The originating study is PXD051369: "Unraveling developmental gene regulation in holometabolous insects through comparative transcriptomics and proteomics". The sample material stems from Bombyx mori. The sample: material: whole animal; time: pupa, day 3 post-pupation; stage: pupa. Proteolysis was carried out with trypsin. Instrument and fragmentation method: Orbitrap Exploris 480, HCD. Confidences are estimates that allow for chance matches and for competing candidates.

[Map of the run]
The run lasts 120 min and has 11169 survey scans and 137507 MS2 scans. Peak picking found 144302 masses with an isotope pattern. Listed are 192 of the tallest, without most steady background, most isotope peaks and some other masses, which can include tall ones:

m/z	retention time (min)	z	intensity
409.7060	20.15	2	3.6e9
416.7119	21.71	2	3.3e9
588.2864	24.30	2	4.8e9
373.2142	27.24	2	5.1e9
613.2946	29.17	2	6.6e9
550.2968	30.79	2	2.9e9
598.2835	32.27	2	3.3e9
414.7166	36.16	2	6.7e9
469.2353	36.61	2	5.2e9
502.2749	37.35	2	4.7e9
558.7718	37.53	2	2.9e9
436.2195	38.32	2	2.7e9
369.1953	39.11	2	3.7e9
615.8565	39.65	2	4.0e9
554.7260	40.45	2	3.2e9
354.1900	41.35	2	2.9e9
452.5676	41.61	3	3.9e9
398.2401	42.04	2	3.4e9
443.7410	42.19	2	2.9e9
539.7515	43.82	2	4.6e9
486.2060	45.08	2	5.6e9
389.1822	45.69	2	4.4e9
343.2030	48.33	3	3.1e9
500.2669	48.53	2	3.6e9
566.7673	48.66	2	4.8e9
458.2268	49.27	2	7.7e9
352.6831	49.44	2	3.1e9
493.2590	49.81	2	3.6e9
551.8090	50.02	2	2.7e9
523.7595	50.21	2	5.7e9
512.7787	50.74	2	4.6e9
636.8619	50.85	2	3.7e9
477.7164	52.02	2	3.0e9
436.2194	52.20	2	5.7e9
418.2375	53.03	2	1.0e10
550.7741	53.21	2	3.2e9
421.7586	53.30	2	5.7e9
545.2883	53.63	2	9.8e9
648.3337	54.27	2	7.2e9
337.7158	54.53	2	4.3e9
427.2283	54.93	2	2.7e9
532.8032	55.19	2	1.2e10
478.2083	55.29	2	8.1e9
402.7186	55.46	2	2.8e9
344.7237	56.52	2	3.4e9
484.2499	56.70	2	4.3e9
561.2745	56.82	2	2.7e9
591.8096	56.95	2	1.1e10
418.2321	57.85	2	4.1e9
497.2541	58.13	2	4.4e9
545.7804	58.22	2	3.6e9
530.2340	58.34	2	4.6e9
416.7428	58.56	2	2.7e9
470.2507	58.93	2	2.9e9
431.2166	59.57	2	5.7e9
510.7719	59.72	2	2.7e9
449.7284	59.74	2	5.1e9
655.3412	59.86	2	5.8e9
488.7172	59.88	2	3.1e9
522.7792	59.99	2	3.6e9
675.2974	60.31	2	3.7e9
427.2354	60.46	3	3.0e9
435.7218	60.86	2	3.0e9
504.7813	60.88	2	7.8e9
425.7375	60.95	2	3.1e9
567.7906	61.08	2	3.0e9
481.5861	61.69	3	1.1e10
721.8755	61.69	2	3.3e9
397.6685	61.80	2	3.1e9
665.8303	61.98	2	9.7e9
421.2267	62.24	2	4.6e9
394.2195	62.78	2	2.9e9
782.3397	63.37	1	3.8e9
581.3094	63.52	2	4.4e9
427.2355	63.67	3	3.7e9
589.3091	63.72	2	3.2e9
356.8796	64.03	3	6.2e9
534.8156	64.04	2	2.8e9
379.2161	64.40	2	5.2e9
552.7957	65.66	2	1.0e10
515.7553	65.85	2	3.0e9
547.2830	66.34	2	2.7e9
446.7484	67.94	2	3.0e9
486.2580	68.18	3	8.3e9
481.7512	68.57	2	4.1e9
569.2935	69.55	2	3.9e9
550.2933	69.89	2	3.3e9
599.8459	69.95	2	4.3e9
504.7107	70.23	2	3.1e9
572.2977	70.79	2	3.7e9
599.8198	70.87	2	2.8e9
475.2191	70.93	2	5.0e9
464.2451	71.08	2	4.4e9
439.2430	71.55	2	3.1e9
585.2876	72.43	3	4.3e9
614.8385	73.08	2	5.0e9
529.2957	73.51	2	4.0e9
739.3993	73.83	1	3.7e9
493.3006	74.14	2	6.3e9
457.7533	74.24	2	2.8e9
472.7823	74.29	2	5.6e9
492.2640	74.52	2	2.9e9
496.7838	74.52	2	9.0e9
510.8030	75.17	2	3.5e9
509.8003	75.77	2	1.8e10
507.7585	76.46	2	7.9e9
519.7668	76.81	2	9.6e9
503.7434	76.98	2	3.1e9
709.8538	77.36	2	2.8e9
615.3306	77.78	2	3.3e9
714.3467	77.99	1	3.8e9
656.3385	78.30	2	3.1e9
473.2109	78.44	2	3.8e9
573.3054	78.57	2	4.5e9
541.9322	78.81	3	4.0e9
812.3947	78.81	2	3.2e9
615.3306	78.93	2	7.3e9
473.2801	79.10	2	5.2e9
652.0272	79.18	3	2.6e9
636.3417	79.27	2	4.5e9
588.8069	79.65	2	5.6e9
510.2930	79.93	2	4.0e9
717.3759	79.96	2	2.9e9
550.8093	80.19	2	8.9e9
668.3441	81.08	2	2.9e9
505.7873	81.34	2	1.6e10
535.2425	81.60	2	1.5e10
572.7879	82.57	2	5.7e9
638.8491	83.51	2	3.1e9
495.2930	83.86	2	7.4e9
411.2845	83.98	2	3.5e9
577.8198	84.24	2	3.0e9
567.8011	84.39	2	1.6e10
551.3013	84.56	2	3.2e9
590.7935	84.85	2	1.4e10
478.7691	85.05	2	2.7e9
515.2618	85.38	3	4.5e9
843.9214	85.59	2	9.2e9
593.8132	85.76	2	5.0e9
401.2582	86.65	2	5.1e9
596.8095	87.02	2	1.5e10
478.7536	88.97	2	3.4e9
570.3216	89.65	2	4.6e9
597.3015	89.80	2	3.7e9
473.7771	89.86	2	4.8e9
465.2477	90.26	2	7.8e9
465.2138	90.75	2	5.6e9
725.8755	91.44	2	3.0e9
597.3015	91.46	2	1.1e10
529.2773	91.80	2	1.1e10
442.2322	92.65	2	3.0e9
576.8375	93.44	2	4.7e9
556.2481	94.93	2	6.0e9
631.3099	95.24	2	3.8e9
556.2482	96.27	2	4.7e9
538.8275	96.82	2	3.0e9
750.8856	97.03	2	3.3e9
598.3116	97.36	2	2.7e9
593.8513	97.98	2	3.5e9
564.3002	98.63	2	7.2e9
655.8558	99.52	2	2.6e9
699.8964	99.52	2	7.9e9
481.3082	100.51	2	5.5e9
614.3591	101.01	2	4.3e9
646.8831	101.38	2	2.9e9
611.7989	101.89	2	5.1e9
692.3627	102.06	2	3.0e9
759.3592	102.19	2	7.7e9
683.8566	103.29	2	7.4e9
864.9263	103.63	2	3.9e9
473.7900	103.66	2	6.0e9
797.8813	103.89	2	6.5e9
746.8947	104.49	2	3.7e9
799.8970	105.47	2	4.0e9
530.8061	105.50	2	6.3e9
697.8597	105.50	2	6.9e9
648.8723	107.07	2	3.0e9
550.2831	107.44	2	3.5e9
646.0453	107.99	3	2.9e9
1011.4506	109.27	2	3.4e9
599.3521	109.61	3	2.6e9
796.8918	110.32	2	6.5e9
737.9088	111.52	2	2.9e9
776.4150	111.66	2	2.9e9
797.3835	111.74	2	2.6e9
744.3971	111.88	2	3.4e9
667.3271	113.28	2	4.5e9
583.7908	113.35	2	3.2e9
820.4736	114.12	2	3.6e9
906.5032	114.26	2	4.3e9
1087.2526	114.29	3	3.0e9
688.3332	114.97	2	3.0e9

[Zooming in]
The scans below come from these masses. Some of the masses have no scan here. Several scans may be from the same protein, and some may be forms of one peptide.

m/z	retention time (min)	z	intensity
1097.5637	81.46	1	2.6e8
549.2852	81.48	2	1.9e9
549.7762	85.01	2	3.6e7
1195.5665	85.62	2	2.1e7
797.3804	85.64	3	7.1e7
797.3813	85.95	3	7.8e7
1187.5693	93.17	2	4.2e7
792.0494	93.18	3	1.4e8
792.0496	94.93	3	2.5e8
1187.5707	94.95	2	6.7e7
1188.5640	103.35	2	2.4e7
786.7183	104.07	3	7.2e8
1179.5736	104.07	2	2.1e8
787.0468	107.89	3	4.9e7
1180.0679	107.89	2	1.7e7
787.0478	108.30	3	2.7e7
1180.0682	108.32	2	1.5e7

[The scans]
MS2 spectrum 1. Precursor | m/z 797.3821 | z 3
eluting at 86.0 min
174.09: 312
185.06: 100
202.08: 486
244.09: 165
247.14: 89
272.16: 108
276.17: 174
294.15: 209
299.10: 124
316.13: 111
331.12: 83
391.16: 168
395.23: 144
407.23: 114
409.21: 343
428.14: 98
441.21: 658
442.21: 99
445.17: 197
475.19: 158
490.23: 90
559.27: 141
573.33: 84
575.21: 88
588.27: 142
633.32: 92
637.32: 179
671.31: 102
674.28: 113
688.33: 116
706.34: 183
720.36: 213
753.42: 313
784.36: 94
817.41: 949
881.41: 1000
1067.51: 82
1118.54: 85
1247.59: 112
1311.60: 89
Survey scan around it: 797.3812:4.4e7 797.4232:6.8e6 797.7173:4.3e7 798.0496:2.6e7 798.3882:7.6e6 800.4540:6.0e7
Fragment annotation: 294.15 -> y2 +M[Oxidation]K, 407.23 -> y3 +I, 637.32 -> y5 +TE, 784.36 -> y6 +M[Oxidation], 881.41 -> y7 +P, 441.21 -> y7^2, 1067.51 -> y9 +SV, 202.08 -> b2 +NS, 316.13 -> b3 +N, 445.17 -> b4 +E, 573.33 -> y5-64, 817.41 -> y7-64, 409.21 -> y7-64^2, 1118.54 -> y10-64, 1247.59 -> y11-64, 185.06 -> b2-17, 299.10 -> b3-17, 428.14 -> b4-17, 575.21 -> b5-17, 674.28 -> b6-17, 174.09 -> a2, 244.09 -> int(NE), 247.14 -> int(FV), 276.17 -> int(FK), 331.12 -> int(SNE), 391.16 -> int(NEF), 475.19 -> int(PM[Oxidation]TE), 490.23 -> int(NEFV), 588.27 -> int(PM[Oxidation]TEI)
Peptide: NSNEFVIFKEDSVPM[Oxidation]TEIM[Oxidation]K, almost certain
Protein: Sex-specific storage-protein 2 (SP2, P20613)

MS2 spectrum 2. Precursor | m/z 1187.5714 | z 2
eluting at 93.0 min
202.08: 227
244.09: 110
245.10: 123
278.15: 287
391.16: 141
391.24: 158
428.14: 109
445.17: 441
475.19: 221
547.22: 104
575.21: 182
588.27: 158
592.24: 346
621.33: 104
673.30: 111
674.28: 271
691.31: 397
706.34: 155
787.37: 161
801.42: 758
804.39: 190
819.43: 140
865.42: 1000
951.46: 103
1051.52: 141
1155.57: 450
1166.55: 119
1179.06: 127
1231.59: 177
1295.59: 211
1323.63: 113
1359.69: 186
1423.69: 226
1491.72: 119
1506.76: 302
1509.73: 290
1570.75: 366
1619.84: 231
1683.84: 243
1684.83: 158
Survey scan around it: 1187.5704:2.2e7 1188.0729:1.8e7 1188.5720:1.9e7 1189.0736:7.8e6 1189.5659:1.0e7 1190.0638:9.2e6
Relative to scan 1, this peptide measures about 16.00 Da lighter. Shared peaks include that scan's b2 and b4. Shifted by that mass: scan 1's y2 to 278.15, y3 to 391.24, y5 to 621.33, y7 to 865.42, y9 to 1051.52.
Fragment annotation: 278.15 -> y2 +MK, 391.24 -> y3 +I, 621.33 -> y5 +TE, 865.42 -> y7 +PM[Oxidation], 1051.52 -> y9 +SV, 1166.55 -> y10 +D, 1295.59 -> y11 +E, 1423.69 -> y12 +K, 1570.75 -> y13 +F, 1683.84 -> y14 +I, 202.08 -> b2 +NS, 445.17 -> b4 +NE, 592.24 -> b5 +F, 691.31 -> b6 +V, 804.39 -> b7 +I, 951.46 -> b8 +F, 1323.63 -> b11 +KED, 1509.73 -> b13 +SV, 801.42 -> y7-64, 1231.59 -> y11-64, 1359.69 -> y12-64, 1506.76 -> y13-64, 1619.84 -> y14-64, 428.14 -> b4-17, 575.21 -> b5-17, 673.30 -> b6-18, 674.28 -> b6-17, 787.37 -> b7-17, 1491.72 -> b13-18, 1155.57 -> p-64^2, 1179.06 -> p-17^2, 244.09 -> int(NE), 245.10 -> int(PM[Oxidation]), 391.16 -> int(NEF), 475.19 -> int(PM[Oxidation]TE), 588.27 -> int(PM[Oxidation]TEI)
Peptide: NSNEFVIFKEDSVPM[Oxidation]TEIMK, almost certain
Protein: Sex-specific storage-protein 2 (SP2, P20613)

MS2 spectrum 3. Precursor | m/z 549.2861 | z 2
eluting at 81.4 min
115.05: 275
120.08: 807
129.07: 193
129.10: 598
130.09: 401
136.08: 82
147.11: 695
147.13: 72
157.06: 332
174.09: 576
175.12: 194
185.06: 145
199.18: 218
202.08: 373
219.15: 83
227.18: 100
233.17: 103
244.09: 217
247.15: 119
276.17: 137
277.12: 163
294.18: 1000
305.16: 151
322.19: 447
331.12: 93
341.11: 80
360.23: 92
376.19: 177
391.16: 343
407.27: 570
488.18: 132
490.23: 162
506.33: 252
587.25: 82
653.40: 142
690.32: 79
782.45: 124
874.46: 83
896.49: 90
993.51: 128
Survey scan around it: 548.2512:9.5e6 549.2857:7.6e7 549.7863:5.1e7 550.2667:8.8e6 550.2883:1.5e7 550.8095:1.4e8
Compared with scan 2, the neutral mass is about 1276.57 Da lighter. The peaks in common include that scan's b2. Moved by the same mass: scan 2's y12 to 147.11 (y1 here), y13 to 294.18 (y2 here), y14 to 407.27 (y3 here).
Fragment annotation: 147.11 -> y1 +K, 294.18 -> y2 +F, 407.27 -> y3 +I, 506.33 -> y4 +V, 653.40 -> y5 +F, 782.45 -> y6 +E, 896.49 -> y7 +N, 202.08 -> b2 +NS, 129.10 -> y1-18, 130.09 -> y1-17, 276.17 -> y2-18, 185.06 -> b2-17, 174.09 -> a2, 219.15 -> int(FV-28), 244.09 -> int(NE), 247.15 -> int(FV), 277.12 -> int(EF), 331.12 -> int(SNE), 360.23 -> int(FVI), 376.19 -> int(EFV), 391.16 -> int(NEF), 490.23 -> int(NEFV), 120.08 -> imm F
Peptide: NSNEFVIFK, almost certain
Protein: Sex-specific storage-protein 2 (SP2, P20613)

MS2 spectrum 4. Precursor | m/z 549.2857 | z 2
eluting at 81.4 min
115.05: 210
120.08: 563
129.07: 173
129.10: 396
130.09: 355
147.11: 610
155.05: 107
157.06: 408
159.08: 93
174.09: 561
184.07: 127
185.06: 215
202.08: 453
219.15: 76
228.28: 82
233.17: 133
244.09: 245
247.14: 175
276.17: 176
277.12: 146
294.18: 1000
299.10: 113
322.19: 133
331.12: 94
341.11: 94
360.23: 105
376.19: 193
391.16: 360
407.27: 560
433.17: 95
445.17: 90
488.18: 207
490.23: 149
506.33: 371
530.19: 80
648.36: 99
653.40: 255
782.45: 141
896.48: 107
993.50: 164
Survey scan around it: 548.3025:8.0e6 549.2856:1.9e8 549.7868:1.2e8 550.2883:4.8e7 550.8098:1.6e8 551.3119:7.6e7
The same precursor as scan 3 and at about the same time. Shared peaks include that scan's b2, y1, y2, y3, y4, y5 and y6.
Fragment annotation: 147.11 -> y1 +K, 294.18 -> y2 +F, 407.27 -> y3 +I, 506.33 -> y4 +V, 653.40 -> y5 +F, 782.45 -> y6 +E, 202.08 -> b2 +NS, 445.17 -> b4 +NE, 129.10 -> y1-18, 130.09 -> y1-17, 276.17 -> y2-18, 184.07 -> b2-18, 185.06 -> b2-17, 299.10 -> b3-17, 174.09 -> a2, 219.15 -> int(FV-28), 244.09 -> int(NE), 247.14 -> int(FV), 277.12 -> int(EF), 331.12 -> int(SNE), 360.23 -> int(FVI), 376.19 -> int(EFV), 391.16 -> int(NEF), 490.23 -> int(NEFV), 120.08 -> imm F
Peptide: NSNEFVIFK, almost certain
Protein: Sex-specific storage-protein 2 (SP2, P20613)

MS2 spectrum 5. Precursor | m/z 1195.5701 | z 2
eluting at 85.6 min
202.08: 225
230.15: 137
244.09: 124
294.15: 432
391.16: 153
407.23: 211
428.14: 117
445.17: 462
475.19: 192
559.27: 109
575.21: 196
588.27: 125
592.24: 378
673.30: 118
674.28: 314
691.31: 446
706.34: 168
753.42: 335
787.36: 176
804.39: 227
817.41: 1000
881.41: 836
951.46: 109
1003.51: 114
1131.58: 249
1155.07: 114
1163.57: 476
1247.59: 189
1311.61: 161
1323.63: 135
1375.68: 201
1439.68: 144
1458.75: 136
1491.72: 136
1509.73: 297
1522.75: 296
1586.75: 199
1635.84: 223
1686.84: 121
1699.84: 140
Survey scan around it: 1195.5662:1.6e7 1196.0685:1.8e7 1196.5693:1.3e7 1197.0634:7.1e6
The same neutral mass as scan 1, in a different charge state and at about the same time. Shared peaks include scan 1's b2, b4, y2, y3 and y7.
Fragment annotation: 294.15 -> y2 +M[Oxidation]K, 407.23 -> y3 +I, 881.41 -> y7, 1439.68 -> y12, 1586.75 -> y13 +F, 1699.84 -> y14 +I, 202.08 -> b2 +NS, 445.17 -> b4 +NE, 592.24 -> b5 +F, 691.31 -> b6 +V, 804.39 -> b7 +I, 951.46 -> b8 +F, 1323.63 -> b11 +KED, 1509.73 -> b13 +SV, 230.15 -> y2-64, 817.41 -> y7-64, 1003.51 -> y9-64, 1247.59 -> y11-64, 1375.68 -> y12-64, 1522.75 -> y13-64, 1635.84 -> y14-64, 428.14 -> b4-17, 575.21 -> b5-17, 673.30 -> b6-18, 674.28 -> b6-17, 787.36 -> b7-17, 1491.72 -> b13-18, 1163.57 -> p-64^2, 244.09 -> int(NE), 391.16 -> int(NEF), 475.19 -> int(PM[Oxidation]TE), 588.27 -> int(PM[Oxidation]TEI)
Peptide: NSNEFVIFKEDSVPM[Oxidation]TEIM[Oxidation]K, almost certain
Protein: Sex-specific storage-protein 2 (SP2, P20613)

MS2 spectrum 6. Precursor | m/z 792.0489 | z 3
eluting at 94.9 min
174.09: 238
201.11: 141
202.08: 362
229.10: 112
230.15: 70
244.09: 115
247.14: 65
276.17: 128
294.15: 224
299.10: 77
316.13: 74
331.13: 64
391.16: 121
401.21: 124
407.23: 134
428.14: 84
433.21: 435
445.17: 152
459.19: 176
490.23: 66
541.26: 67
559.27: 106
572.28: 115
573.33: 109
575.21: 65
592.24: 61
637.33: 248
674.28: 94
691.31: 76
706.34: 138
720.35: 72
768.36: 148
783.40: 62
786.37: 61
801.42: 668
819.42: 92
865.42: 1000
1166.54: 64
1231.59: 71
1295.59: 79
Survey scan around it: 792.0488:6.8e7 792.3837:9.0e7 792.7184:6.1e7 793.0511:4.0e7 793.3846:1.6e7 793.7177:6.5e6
The same neutral mass as scan 2, in a different charge state, but 2 min later. A modification may sit on another residue here, which would move the fragments between the two sites. Shared peaks include scan 2's b2, b4, b5, b6, y7, y10 and y11.
Fragment annotation: 294.15 -> y2 +M[Oxidation]K, 407.23 -> y3 +I, 637.33 -> y5 +TE, 768.36 -> y6 +M, 865.42 -> y7 +P, 433.21 -> y7^2, 1166.54 -> y10 +DSV, 1295.59 -> y11 +E, 202.08 -> b2 +NS, 316.13 -> b3 +N, 445.17 -> b4 +E, 592.24 -> b5 +F, 691.31 -> b6 +V, 230.15 -> y2-64, 801.42 -> y7-64, 401.21 -> y7-64^2, 1231.59 -> y11-64, 299.10 -> b3-17, 428.14 -> b4-17, 575.21 -> b5-17, 674.28 -> b6-17, 174.09 -> a2, 786.37 -> p-17^3, 201.11 -> int(PM-28), 229.10 -> int(PM), 244.09 -> int(NE), 247.14 -> int(FV), 276.17 -> int(FK), 331.13 -> int(SNE), 391.16 -> int(NEF), 459.19 -> int(PMTE), 490.23 -> int(NEFV), 572.28 -> int(PMTEI)
Peptide: NSNEFVIFKEDSVPMTEIM[Oxidation]K, almost certain
Protein: Sex-specific storage-protein 2 (SP2, P20613)

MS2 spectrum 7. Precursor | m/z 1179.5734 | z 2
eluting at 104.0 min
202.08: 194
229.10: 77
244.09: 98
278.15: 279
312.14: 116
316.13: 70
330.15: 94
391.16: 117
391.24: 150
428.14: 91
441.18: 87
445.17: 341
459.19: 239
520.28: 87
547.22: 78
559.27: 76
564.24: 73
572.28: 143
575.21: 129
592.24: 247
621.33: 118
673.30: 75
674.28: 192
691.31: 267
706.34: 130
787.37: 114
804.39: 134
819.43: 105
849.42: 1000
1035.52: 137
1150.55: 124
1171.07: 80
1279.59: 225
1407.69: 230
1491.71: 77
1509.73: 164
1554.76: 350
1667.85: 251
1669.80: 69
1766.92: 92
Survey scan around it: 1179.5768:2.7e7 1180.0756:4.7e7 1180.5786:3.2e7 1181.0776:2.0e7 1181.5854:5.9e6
Compared with scan 6, this peptide measures about 15.99 Da lighter. Shared peaks include that scan's b2, b3, b4, b5 and b6. Shifted by that mass: that scan's y2 to 278.15, y3 to 391.24, y5 to 621.33, y7 to 849.42, y10 to 1150.55.
Fragment annotation: 278.15 -> y2 +MK, 391.24 -> y3 +I, 520.28 -> y4 +E, 621.33 -> y5 +T, 849.42 -> y7 +PM, 1035.52 -> y9 +SV, 1150.55 -> y10 +D, 1279.59 -> y11 +E, 1407.69 -> y12 +K, 1554.76 -> y13 +F, 1667.85 -> y14 +I, 1766.92 -> y15 +V, 202.08 -> b2 +NS, 316.13 -> b3 +N, 445.17 -> b4 +E, 592.24 -> b5 +F, 691.31 -> b6 +V, 804.39 -> b7 +I, 1509.73 -> b13, 428.14 -> b4-17, 575.21 -> b5-17, 673.30 -> b6-18, 674.28 -> b6-17, 787.37 -> b7-17, 1491.71 -> b13-18, 564.24 -> a5, 1171.07 -> p-17^2, 229.10 -> int(PM), 244.09 -> int(NE), 312.14 -> int(PMT-18), 330.15 -> int(PMT), 391.16 -> int(NEF), 459.19 -> int(PMTE), 572.28 -> int(PMTEI)
Peptide: NSNEFVIFKEDSVPMTEIMK, almost certain
Protein: Sex-specific storage-protein 2 (SP2, P20613)

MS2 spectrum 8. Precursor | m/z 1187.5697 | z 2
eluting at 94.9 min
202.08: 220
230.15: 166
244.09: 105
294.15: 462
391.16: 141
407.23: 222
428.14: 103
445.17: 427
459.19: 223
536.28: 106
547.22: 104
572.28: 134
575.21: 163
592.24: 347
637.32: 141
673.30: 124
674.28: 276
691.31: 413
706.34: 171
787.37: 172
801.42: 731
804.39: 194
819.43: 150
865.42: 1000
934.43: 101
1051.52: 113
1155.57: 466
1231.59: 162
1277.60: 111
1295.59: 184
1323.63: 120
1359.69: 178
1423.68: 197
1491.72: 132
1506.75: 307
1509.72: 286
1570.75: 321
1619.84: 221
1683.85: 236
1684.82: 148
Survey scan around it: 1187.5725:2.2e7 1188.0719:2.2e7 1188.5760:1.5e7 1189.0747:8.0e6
The same neutral mass as scan 6, in a different charge state and at about the same time. The peaks in common include that scan's b4, b5, b6, y2, y3, y5, y7 and y11.
Fragment annotation: 294.15 -> y2 +M[Oxidation]K, 407.23 -> y3 +I, 536.28 -> y4 +E, 637.32 -> y5 +T, 865.42 -> y7 +PM, 1051.52 -> y9 +SV, 1295.59 -> y11 +ED, 1423.68 -> y12 +K, 1570.75 -> y13 +F, 1683.85 -> y14 +I, 202.08 -> b2 +NS, 445.17 -> b4 +NE, 592.24 -> b5 +F, 691.31 -> b6 +V, 804.39 -> b7 +I, 1323.63 -> b11, 1509.72 -> b13 +SV, 230.15 -> y2-64, 801.42 -> y7-64, 1231.59 -> y11-64, 1359.69 -> y12-64, 1506.75 -> y13-64, 1619.84 -> y14-64, 428.14 -> b4-17, 575.21 -> b5-17, 674.28 -> b6-17, 787.37 -> b7-17, 934.43 -> b8-17, 1491.72 -> b13-18, 1155.57 -> p-64^2, 244.09 -> int(NE), 391.16 -> int(NEF), 459.19 -> int(PMTE), 572.28 -> int(PMTEI)
Peptide: NSNEFVIFKEDSVPMTEIM[Oxidation]K, almost certain
Protein: Sex-specific storage-protein 2 (SP2, P20613)

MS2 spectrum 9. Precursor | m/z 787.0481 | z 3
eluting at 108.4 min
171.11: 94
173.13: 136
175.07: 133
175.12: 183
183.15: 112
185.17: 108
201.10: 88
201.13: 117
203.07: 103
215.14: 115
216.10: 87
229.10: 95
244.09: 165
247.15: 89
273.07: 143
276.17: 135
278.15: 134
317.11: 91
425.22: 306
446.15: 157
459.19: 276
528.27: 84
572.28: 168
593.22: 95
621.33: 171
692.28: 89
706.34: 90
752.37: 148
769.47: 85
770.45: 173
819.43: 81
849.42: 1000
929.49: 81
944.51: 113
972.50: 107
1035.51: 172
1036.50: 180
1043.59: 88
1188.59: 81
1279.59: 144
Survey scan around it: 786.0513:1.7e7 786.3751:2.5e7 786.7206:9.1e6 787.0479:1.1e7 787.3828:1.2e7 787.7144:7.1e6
Compared with scan 7, the neutral mass is about 0.99 Da heavier. Recurring here: scan 7's y2, y5, y7, y9 and y11. Moved by the same mass: scan 7's b2 to 203.07, b3 to 317.11, b4 to 446.15, b5 to 593.22, b6 to 692.28.
Fragment annotation: 278.15 -> y2 +MK, 621.33 -> y5 +TEI, 752.37 -> y6 +M, 849.42 -> y7 +P, 425.22 -> y7^2, 1035.51 -> y9 +SV, 1279.59 -> y11 +ED, 203.07 -> b2 +N[Deamidated]S, 317.11 -> b3 +N, 446.15 -> b4 +E, 593.22 -> b5 +F, 692.28 -> b6 +V, 706.34 -> b12^2, 175.07 -> a2, 216.10 -> int(NE-28), 244.09 -> int(NE), 247.15 -> int(FV), 276.17 -> int(FK), 459.19 -> int(PMTE), 572.28 -> int(PMTEI)
Peptide: N[Deamidated]SNEFVIFKEDSVPMTEIMK, highly likely
Protein: Sex-specific storage-protein 2 (SP2, P20613)

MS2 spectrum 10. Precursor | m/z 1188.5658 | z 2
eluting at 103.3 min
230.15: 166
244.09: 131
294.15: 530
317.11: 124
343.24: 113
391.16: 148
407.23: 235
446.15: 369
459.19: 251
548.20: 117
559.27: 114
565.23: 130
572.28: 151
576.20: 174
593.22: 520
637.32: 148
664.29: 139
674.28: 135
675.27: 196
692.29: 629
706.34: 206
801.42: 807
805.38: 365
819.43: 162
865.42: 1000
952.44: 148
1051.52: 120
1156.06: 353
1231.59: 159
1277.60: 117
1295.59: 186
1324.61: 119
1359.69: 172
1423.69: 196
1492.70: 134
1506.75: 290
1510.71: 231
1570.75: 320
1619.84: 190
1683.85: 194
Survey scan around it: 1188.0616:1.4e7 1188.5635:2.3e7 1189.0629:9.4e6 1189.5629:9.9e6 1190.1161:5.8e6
Fragment annotation: 294.15 -> y2 +M[Oxidation]K, 407.23 -> y3 +I, 637.32 -> y5 +TE, 865.42 -> y7 +PM, 1051.52 -> y9 +SV, 1295.59 -> y11 +ED, 1423.69 -> y12 +K, 1570.75 -> y13 +F, 1683.85 -> y14 +I, 317.11 -> b3 +N[Deamidated]SN, 446.15 -> b4 +E, 593.22 -> b5 +F, 692.29 -> b6 +V, 805.38 -> b7 +I, 952.44 -> b8 +F, 1324.61 -> b11 +KED, 1510.71 -> b13 +SV, 230.15 -> y2-64, 343.24 -> y3-64, 801.42 -> y7-64, 1231.59 -> y11-64, 1359.69 -> y12-64, 1506.75 -> y13-64, 1619.84 -> y14-64, 576.20 -> b5-17, 674.28 -> b6-18, 675.27 -> b6-17, 1492.70 -> b13-18, 565.23 -> a5, 664.29 -> a6, 1156.06 -> p-64^2, 244.09 -> int(NE), 391.16 -> int(NEF), 459.19 -> int(PMTE), 572.28 -> int(PMTEI)
Peptide: N[Deamidated]SNEFVIFKEDSVPMTEIM[Oxidation]K with an M+1 precursor, more likely than not / NSN[Deamidated]EFVIFKEDSVPMTEIM[Oxidation]K with an M+1 precursor, less likely
Protein: Sex-specific storage-protein 2 (SP2, P20613)

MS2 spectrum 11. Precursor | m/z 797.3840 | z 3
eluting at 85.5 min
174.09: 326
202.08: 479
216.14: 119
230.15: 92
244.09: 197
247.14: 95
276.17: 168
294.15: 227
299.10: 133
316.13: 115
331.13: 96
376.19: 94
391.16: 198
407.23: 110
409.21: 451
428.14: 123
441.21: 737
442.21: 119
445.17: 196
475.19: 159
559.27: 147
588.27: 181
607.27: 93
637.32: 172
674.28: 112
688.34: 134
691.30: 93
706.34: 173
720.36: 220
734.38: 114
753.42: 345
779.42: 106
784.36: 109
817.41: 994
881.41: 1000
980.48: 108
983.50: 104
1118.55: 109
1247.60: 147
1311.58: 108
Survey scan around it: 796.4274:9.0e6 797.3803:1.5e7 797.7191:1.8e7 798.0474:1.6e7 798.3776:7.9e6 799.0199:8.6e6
The same neutral mass as scan 5, in a different charge state and at about the same time. The peaks in common include scan 5's b2, b4, b6, y2, y3 and y7.
Fragment annotation: 294.15 -> y2 +M[Oxidation]K, 407.23 -> y3 +I, 637.32 -> y5 +TE, 784.36 -> y6 +M[Oxidation], 881.41 -> y7 +P, 441.21 -> y7^2, 980.48 -> y8 +V, 1311.58 -> y11 +EDS, 202.08 -> b2 +NS, 316.13 -> b3 +N, 445.17 -> b4 +E, 691.30 -> b6 +FV, 230.15 -> y2-64, 720.36 -> y6-64, 817.41 -> y7-64, 409.21 -> y7-64^2, 1118.55 -> y10-64, 299.10 -> b3-17, 428.14 -> b4-17, 674.28 -> b6-17, 174.09 -> a2, 244.09 -> int(NE), 247.14 -> int(FV), 276.17 -> int(FK), 331.13 -> int(SNE), 376.19 -> int(EFV), 391.16 -> int(NEF), 475.19 -> int(PM[Oxidation]TE), 588.27 -> int(PM[Oxidation]TEI)
Peptide: NSNEFVIFKEDSVPM[Oxidation]TEIM[Oxidation]K, almost certain
Protein: Sex-specific storage-protein 2 (SP2, P20613)

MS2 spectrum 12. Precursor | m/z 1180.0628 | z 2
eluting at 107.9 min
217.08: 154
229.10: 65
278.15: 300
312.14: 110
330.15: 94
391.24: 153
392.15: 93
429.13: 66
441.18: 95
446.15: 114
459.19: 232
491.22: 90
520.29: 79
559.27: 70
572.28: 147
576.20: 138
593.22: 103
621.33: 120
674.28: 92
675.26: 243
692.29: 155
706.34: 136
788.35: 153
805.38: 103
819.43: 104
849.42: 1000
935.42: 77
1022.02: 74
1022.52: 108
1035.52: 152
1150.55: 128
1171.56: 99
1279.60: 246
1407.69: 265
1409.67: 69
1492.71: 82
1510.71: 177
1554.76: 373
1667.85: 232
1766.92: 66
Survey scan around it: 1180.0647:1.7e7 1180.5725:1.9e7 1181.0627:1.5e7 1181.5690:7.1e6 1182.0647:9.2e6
The same neutral mass as scan 9, in a different charge state and at about the same time. A modification may sit on another residue here, which would move the fragments between the two sites. Recurring here: that scan's b4, b5, b6, y2, y5, y7, y9 and y11.
Fragment annotation: 278.15 -> y2 +MK, 391.24 -> y3 +I, 520.29 -> y4 +E, 621.33 -> y5 +T, 849.42 -> y7 +PM, 1035.52 -> y9 +SV, 1150.55 -> y10 +D, 1279.60 -> y11 +E, 1407.69 -> y12 +K, 1554.76 -> y13 +F, 1667.85 -> y14 +I, 1766.92 -> y15 +V, 1022.02 -> y17^2 +EF, 446.15 -> b4, 593.22 -> b5 +F, 692.29 -> b6 +V, 805.38 -> b7 +I, 1510.71 -> b13, 429.13 -> b4-17, 576.20 -> b5-17, 674.28 -> b6-18, 675.26 -> b6-17, 788.35 -> b7-17, 935.42 -> b8-17, 1492.71 -> b13-18, 1171.56 -> p-17^2, 229.10 -> int(PM), 312.14 -> int(PMT-18), 330.15 -> int(PMT), 392.15 -> int(N[Deamidated]EF), 459.19 -> int(PMTE), 491.22 -> int(N[Deamidated]EFV), 572.28 -> int(PMTEI), 1022.52 -> y17^2 M+1
Peptide: NSN[Deamidated]EFVIFKEDSVPMTEIMK, highly likely / N[Deamidated]SNEFVIFKEDSVPMTEIMK, less likely
Protein: Sex-specific storage-protein 2 (SP2, P20613)

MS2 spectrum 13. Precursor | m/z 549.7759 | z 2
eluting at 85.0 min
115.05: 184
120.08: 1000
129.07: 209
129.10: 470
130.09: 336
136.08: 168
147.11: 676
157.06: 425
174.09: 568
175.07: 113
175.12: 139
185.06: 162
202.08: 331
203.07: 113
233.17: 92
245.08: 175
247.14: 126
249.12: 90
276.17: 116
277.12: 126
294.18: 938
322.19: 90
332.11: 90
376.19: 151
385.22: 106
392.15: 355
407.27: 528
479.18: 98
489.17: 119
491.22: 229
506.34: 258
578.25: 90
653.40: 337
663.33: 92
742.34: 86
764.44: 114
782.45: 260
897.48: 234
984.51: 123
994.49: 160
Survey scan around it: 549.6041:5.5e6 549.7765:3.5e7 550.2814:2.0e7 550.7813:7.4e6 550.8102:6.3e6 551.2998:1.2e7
Relative to scan 3, the neutral mass is about 0.98 Da heavier. Recurring here: scan 3's b2, y1, y2, y3, y4, y5 and y6. Shifted by that mass: that scan's y7 to 897.48.
Fragment annotation: 147.11 -> y1 +K, 294.18 -> y2 +F, 407.27 -> y3 +I, 506.34 -> y4 +V, 653.40 -> y5 +F, 782.45 -> y6 +E, 897.48 -> y7 +N[Deamidated], 984.51 -> y8 +S, 202.08 -> b2 +NS, 129.10 -> y1-18, 130.09 -> y1-17, 276.17 -> y2-18, 764.44 -> y6-18, 185.06 -> b2-17, 174.09 -> a2, 175.07 -> int(SN[Deamidated]-28), 203.07 -> int(SN[Deamidated]), 245.08 -> int(N[Deamidated]E), 247.14 -> int(FV), 249.12 -> int(EF-28), 277.12 -> int(EF), 332.11 -> int(SN[Deamidated]E), 376.19 -> int(EFV), 392.15 -> int(N[Deamidated]EF), 479.18 -> int(SN[Deamidated]EF), 491.22 -> int(N[Deamidated]EFV), 120.08 -> imm F
Peptide: NSN[Deamidated]EFVIFK, almost certain
Protein: Sex-specific storage-protein 2 (SP2, P20613)

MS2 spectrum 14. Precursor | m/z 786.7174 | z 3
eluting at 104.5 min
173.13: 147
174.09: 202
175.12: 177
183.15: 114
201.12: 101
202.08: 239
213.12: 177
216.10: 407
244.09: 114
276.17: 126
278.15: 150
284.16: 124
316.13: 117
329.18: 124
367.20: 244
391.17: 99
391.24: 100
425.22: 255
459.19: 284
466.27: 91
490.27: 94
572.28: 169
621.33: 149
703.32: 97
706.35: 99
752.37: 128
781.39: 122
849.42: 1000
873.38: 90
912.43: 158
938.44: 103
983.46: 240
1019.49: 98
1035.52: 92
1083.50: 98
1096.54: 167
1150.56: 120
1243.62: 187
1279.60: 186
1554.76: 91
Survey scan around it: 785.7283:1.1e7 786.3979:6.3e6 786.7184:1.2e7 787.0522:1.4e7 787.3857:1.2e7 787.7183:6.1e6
Same neutral mass as scan 7, at another charge and at about the same time. Shared peaks include scan 7's y2, y3, y5, y7, y9, y10, y11 and y13.
Fragment annotation: 278.15 -> y2 +MK, 391.24 -> y3 +I, 621.33 -> y5 +TE, 752.37 -> y6 +M, 849.42 -> y7 +P, 425.22 -> y7^2, 1035.52 -> y9 +SV, 1150.56 -> y10 +D, 1279.60 -> y11 +E, 1554.76 -> y13 +FK, 202.08 -> b2 +NS, 316.13 -> b3 +N, 174.09 -> a2, 216.10 -> int(NE-28), 244.09 -> int(NE), 276.17 -> int(FK), 284.16 -> int(SVP), 459.19 -> int(PMTE), 572.28 -> int(PMTEI), 703.32 -> int(PMTEIM)
Peptide: NSNEFVIFKEDSVPMTEIMK, almost certain
Protein: Sex-specific storage-protein 2 (SP2, P20613)

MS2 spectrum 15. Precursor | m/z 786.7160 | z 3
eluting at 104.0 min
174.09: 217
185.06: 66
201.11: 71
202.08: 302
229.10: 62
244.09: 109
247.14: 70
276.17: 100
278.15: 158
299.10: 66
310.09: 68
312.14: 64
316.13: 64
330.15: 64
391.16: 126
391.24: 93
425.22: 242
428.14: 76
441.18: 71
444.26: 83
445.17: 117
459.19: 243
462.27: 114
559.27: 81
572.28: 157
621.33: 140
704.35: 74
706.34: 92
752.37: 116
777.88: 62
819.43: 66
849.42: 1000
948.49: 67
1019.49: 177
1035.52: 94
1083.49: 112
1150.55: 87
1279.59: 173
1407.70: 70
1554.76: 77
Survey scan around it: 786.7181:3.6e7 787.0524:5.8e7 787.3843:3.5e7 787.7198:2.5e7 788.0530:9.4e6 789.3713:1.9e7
The same precursor as scan 14. The peaks in common include scan 14's y5, y6, y7, y7^2, y9, y10, y11 and y13.
Fragment annotation: 278.15 -> y2 +MK, 391.24 -> y3 +I, 621.33 -> y5 +TE, 752.37 -> y6 +M, 849.42 -> y7 +P, 425.22 -> y7^2, 948.49 -> y8 +V, 1035.52 -> y9 +S, 1150.55 -> y10 +D, 1279.59 -> y11 +E, 1407.70 -> y12 +K, 704.35 -> y12^2, 1554.76 -> y13 +F, 777.88 -> y13^2, 202.08 -> b2 +NS, 316.13 -> b3 +N, 445.17 -> b4 +E, 185.06 -> b2-17, 299.10 -> b3-17, 428.14 -> b4-17, 174.09 -> a2, 201.11 -> int(PM-28), 229.10 -> int(PM), 244.09 -> int(NE), 247.14 -> int(FV), 276.17 -> int(FK), 312.14 -> int(PMT-18), 330.15 -> int(PMT), 391.16 -> int(NEF), 459.19 -> int(PMTE), 572.28 -> int(PMTEI)
Peptide: NSNEFVIFKEDSVPMTEIMK, almost certain
Protein: Sex-specific storage-protein 2 (SP2, P20613)

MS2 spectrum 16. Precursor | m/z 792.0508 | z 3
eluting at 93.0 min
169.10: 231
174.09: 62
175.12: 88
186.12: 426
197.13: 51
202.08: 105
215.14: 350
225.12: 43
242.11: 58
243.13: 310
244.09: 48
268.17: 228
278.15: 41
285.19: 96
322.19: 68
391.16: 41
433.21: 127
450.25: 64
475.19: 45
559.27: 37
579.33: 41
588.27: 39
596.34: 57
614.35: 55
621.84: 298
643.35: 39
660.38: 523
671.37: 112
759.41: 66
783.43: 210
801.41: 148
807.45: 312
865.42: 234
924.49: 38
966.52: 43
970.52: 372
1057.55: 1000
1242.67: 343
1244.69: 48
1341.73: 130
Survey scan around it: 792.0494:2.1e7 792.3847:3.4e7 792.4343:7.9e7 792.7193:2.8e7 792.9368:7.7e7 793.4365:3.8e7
The same neutral mass as scan 2, in a different charge state and at about the same time. The peaks in common include that scan's b2, y2 and y7.
Fragment annotation: 278.15 -> y2 +MK, 865.42 -> y7, 433.21 -> y7^2, 202.08 -> b2 +NS, 801.41 -> y7-64, 174.09 -> a2
Peptide: NSNEFVIFKEDSVPM[Oxidation]TEIMK, about even
Protein: Sex-specific storage-protein 2 (SP2, P20613), if the peptide is right

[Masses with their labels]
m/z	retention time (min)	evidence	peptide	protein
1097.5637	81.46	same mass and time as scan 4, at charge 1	NSNEFVIFK	SP2
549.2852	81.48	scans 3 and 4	NSNEFVIFK	SP2
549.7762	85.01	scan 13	NSN[Deamidated]EFVIFK	SP2
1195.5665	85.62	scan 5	NSNEFVIFKEDSVPM[Oxidation]TEIM[Oxidation]K	SP2
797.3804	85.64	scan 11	NSNEFVIFKEDSVPM[Oxidation]TEIM[Oxidation]K	SP2
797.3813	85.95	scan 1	NSNEFVIFKEDSVPM[Oxidation]TEIM[Oxidation]K	SP2
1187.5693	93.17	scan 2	NSNEFVIFKEDSVPM[Oxidation]TEIMK	SP2
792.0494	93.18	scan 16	NSNEFVIFKEDSVPM[Oxidation]TEIMK (uncertain)	SP2, if the peptide is right
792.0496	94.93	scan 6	NSNEFVIFKEDSVPMTEIM[Oxidation]K	SP2
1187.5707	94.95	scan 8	NSNEFVIFKEDSVPMTEIM[Oxidation]K	SP2
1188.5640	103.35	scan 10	N[Deamidated]SNEFVIFKEDSVPMTEIM[Oxidation]K with an M+1 precursor (uncertain)	SP2
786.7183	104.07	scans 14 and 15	NSNEFVIFKEDSVPMTEIMK	SP2
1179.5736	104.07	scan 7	NSNEFVIFKEDSVPMTEIMK	SP2
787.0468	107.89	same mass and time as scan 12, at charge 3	NSN[Deamidated]EFVIFKEDSVPMTEIMK (site uncertain)	SP2
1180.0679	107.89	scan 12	NSN[Deamidated]EFVIFKEDSVPMTEIMK (site uncertain)	SP2
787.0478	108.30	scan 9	N[Deamidated]SNEFVIFKEDSVPMTEIMK	SP2
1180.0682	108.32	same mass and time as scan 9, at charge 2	N[Deamidated]SNEFVIFKEDSVPMTEIMK	SP2

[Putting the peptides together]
- Scans 1, 2, 3, 4, 5, 6, 7, 8, 9, 10, 11, 12, 13, 14 and 15: 2 peptides of Sex-specific storage-protein 2 (SP2, P20613). These scans cover residues 569-588 of its 704 residues. Scan 16 may belong here too.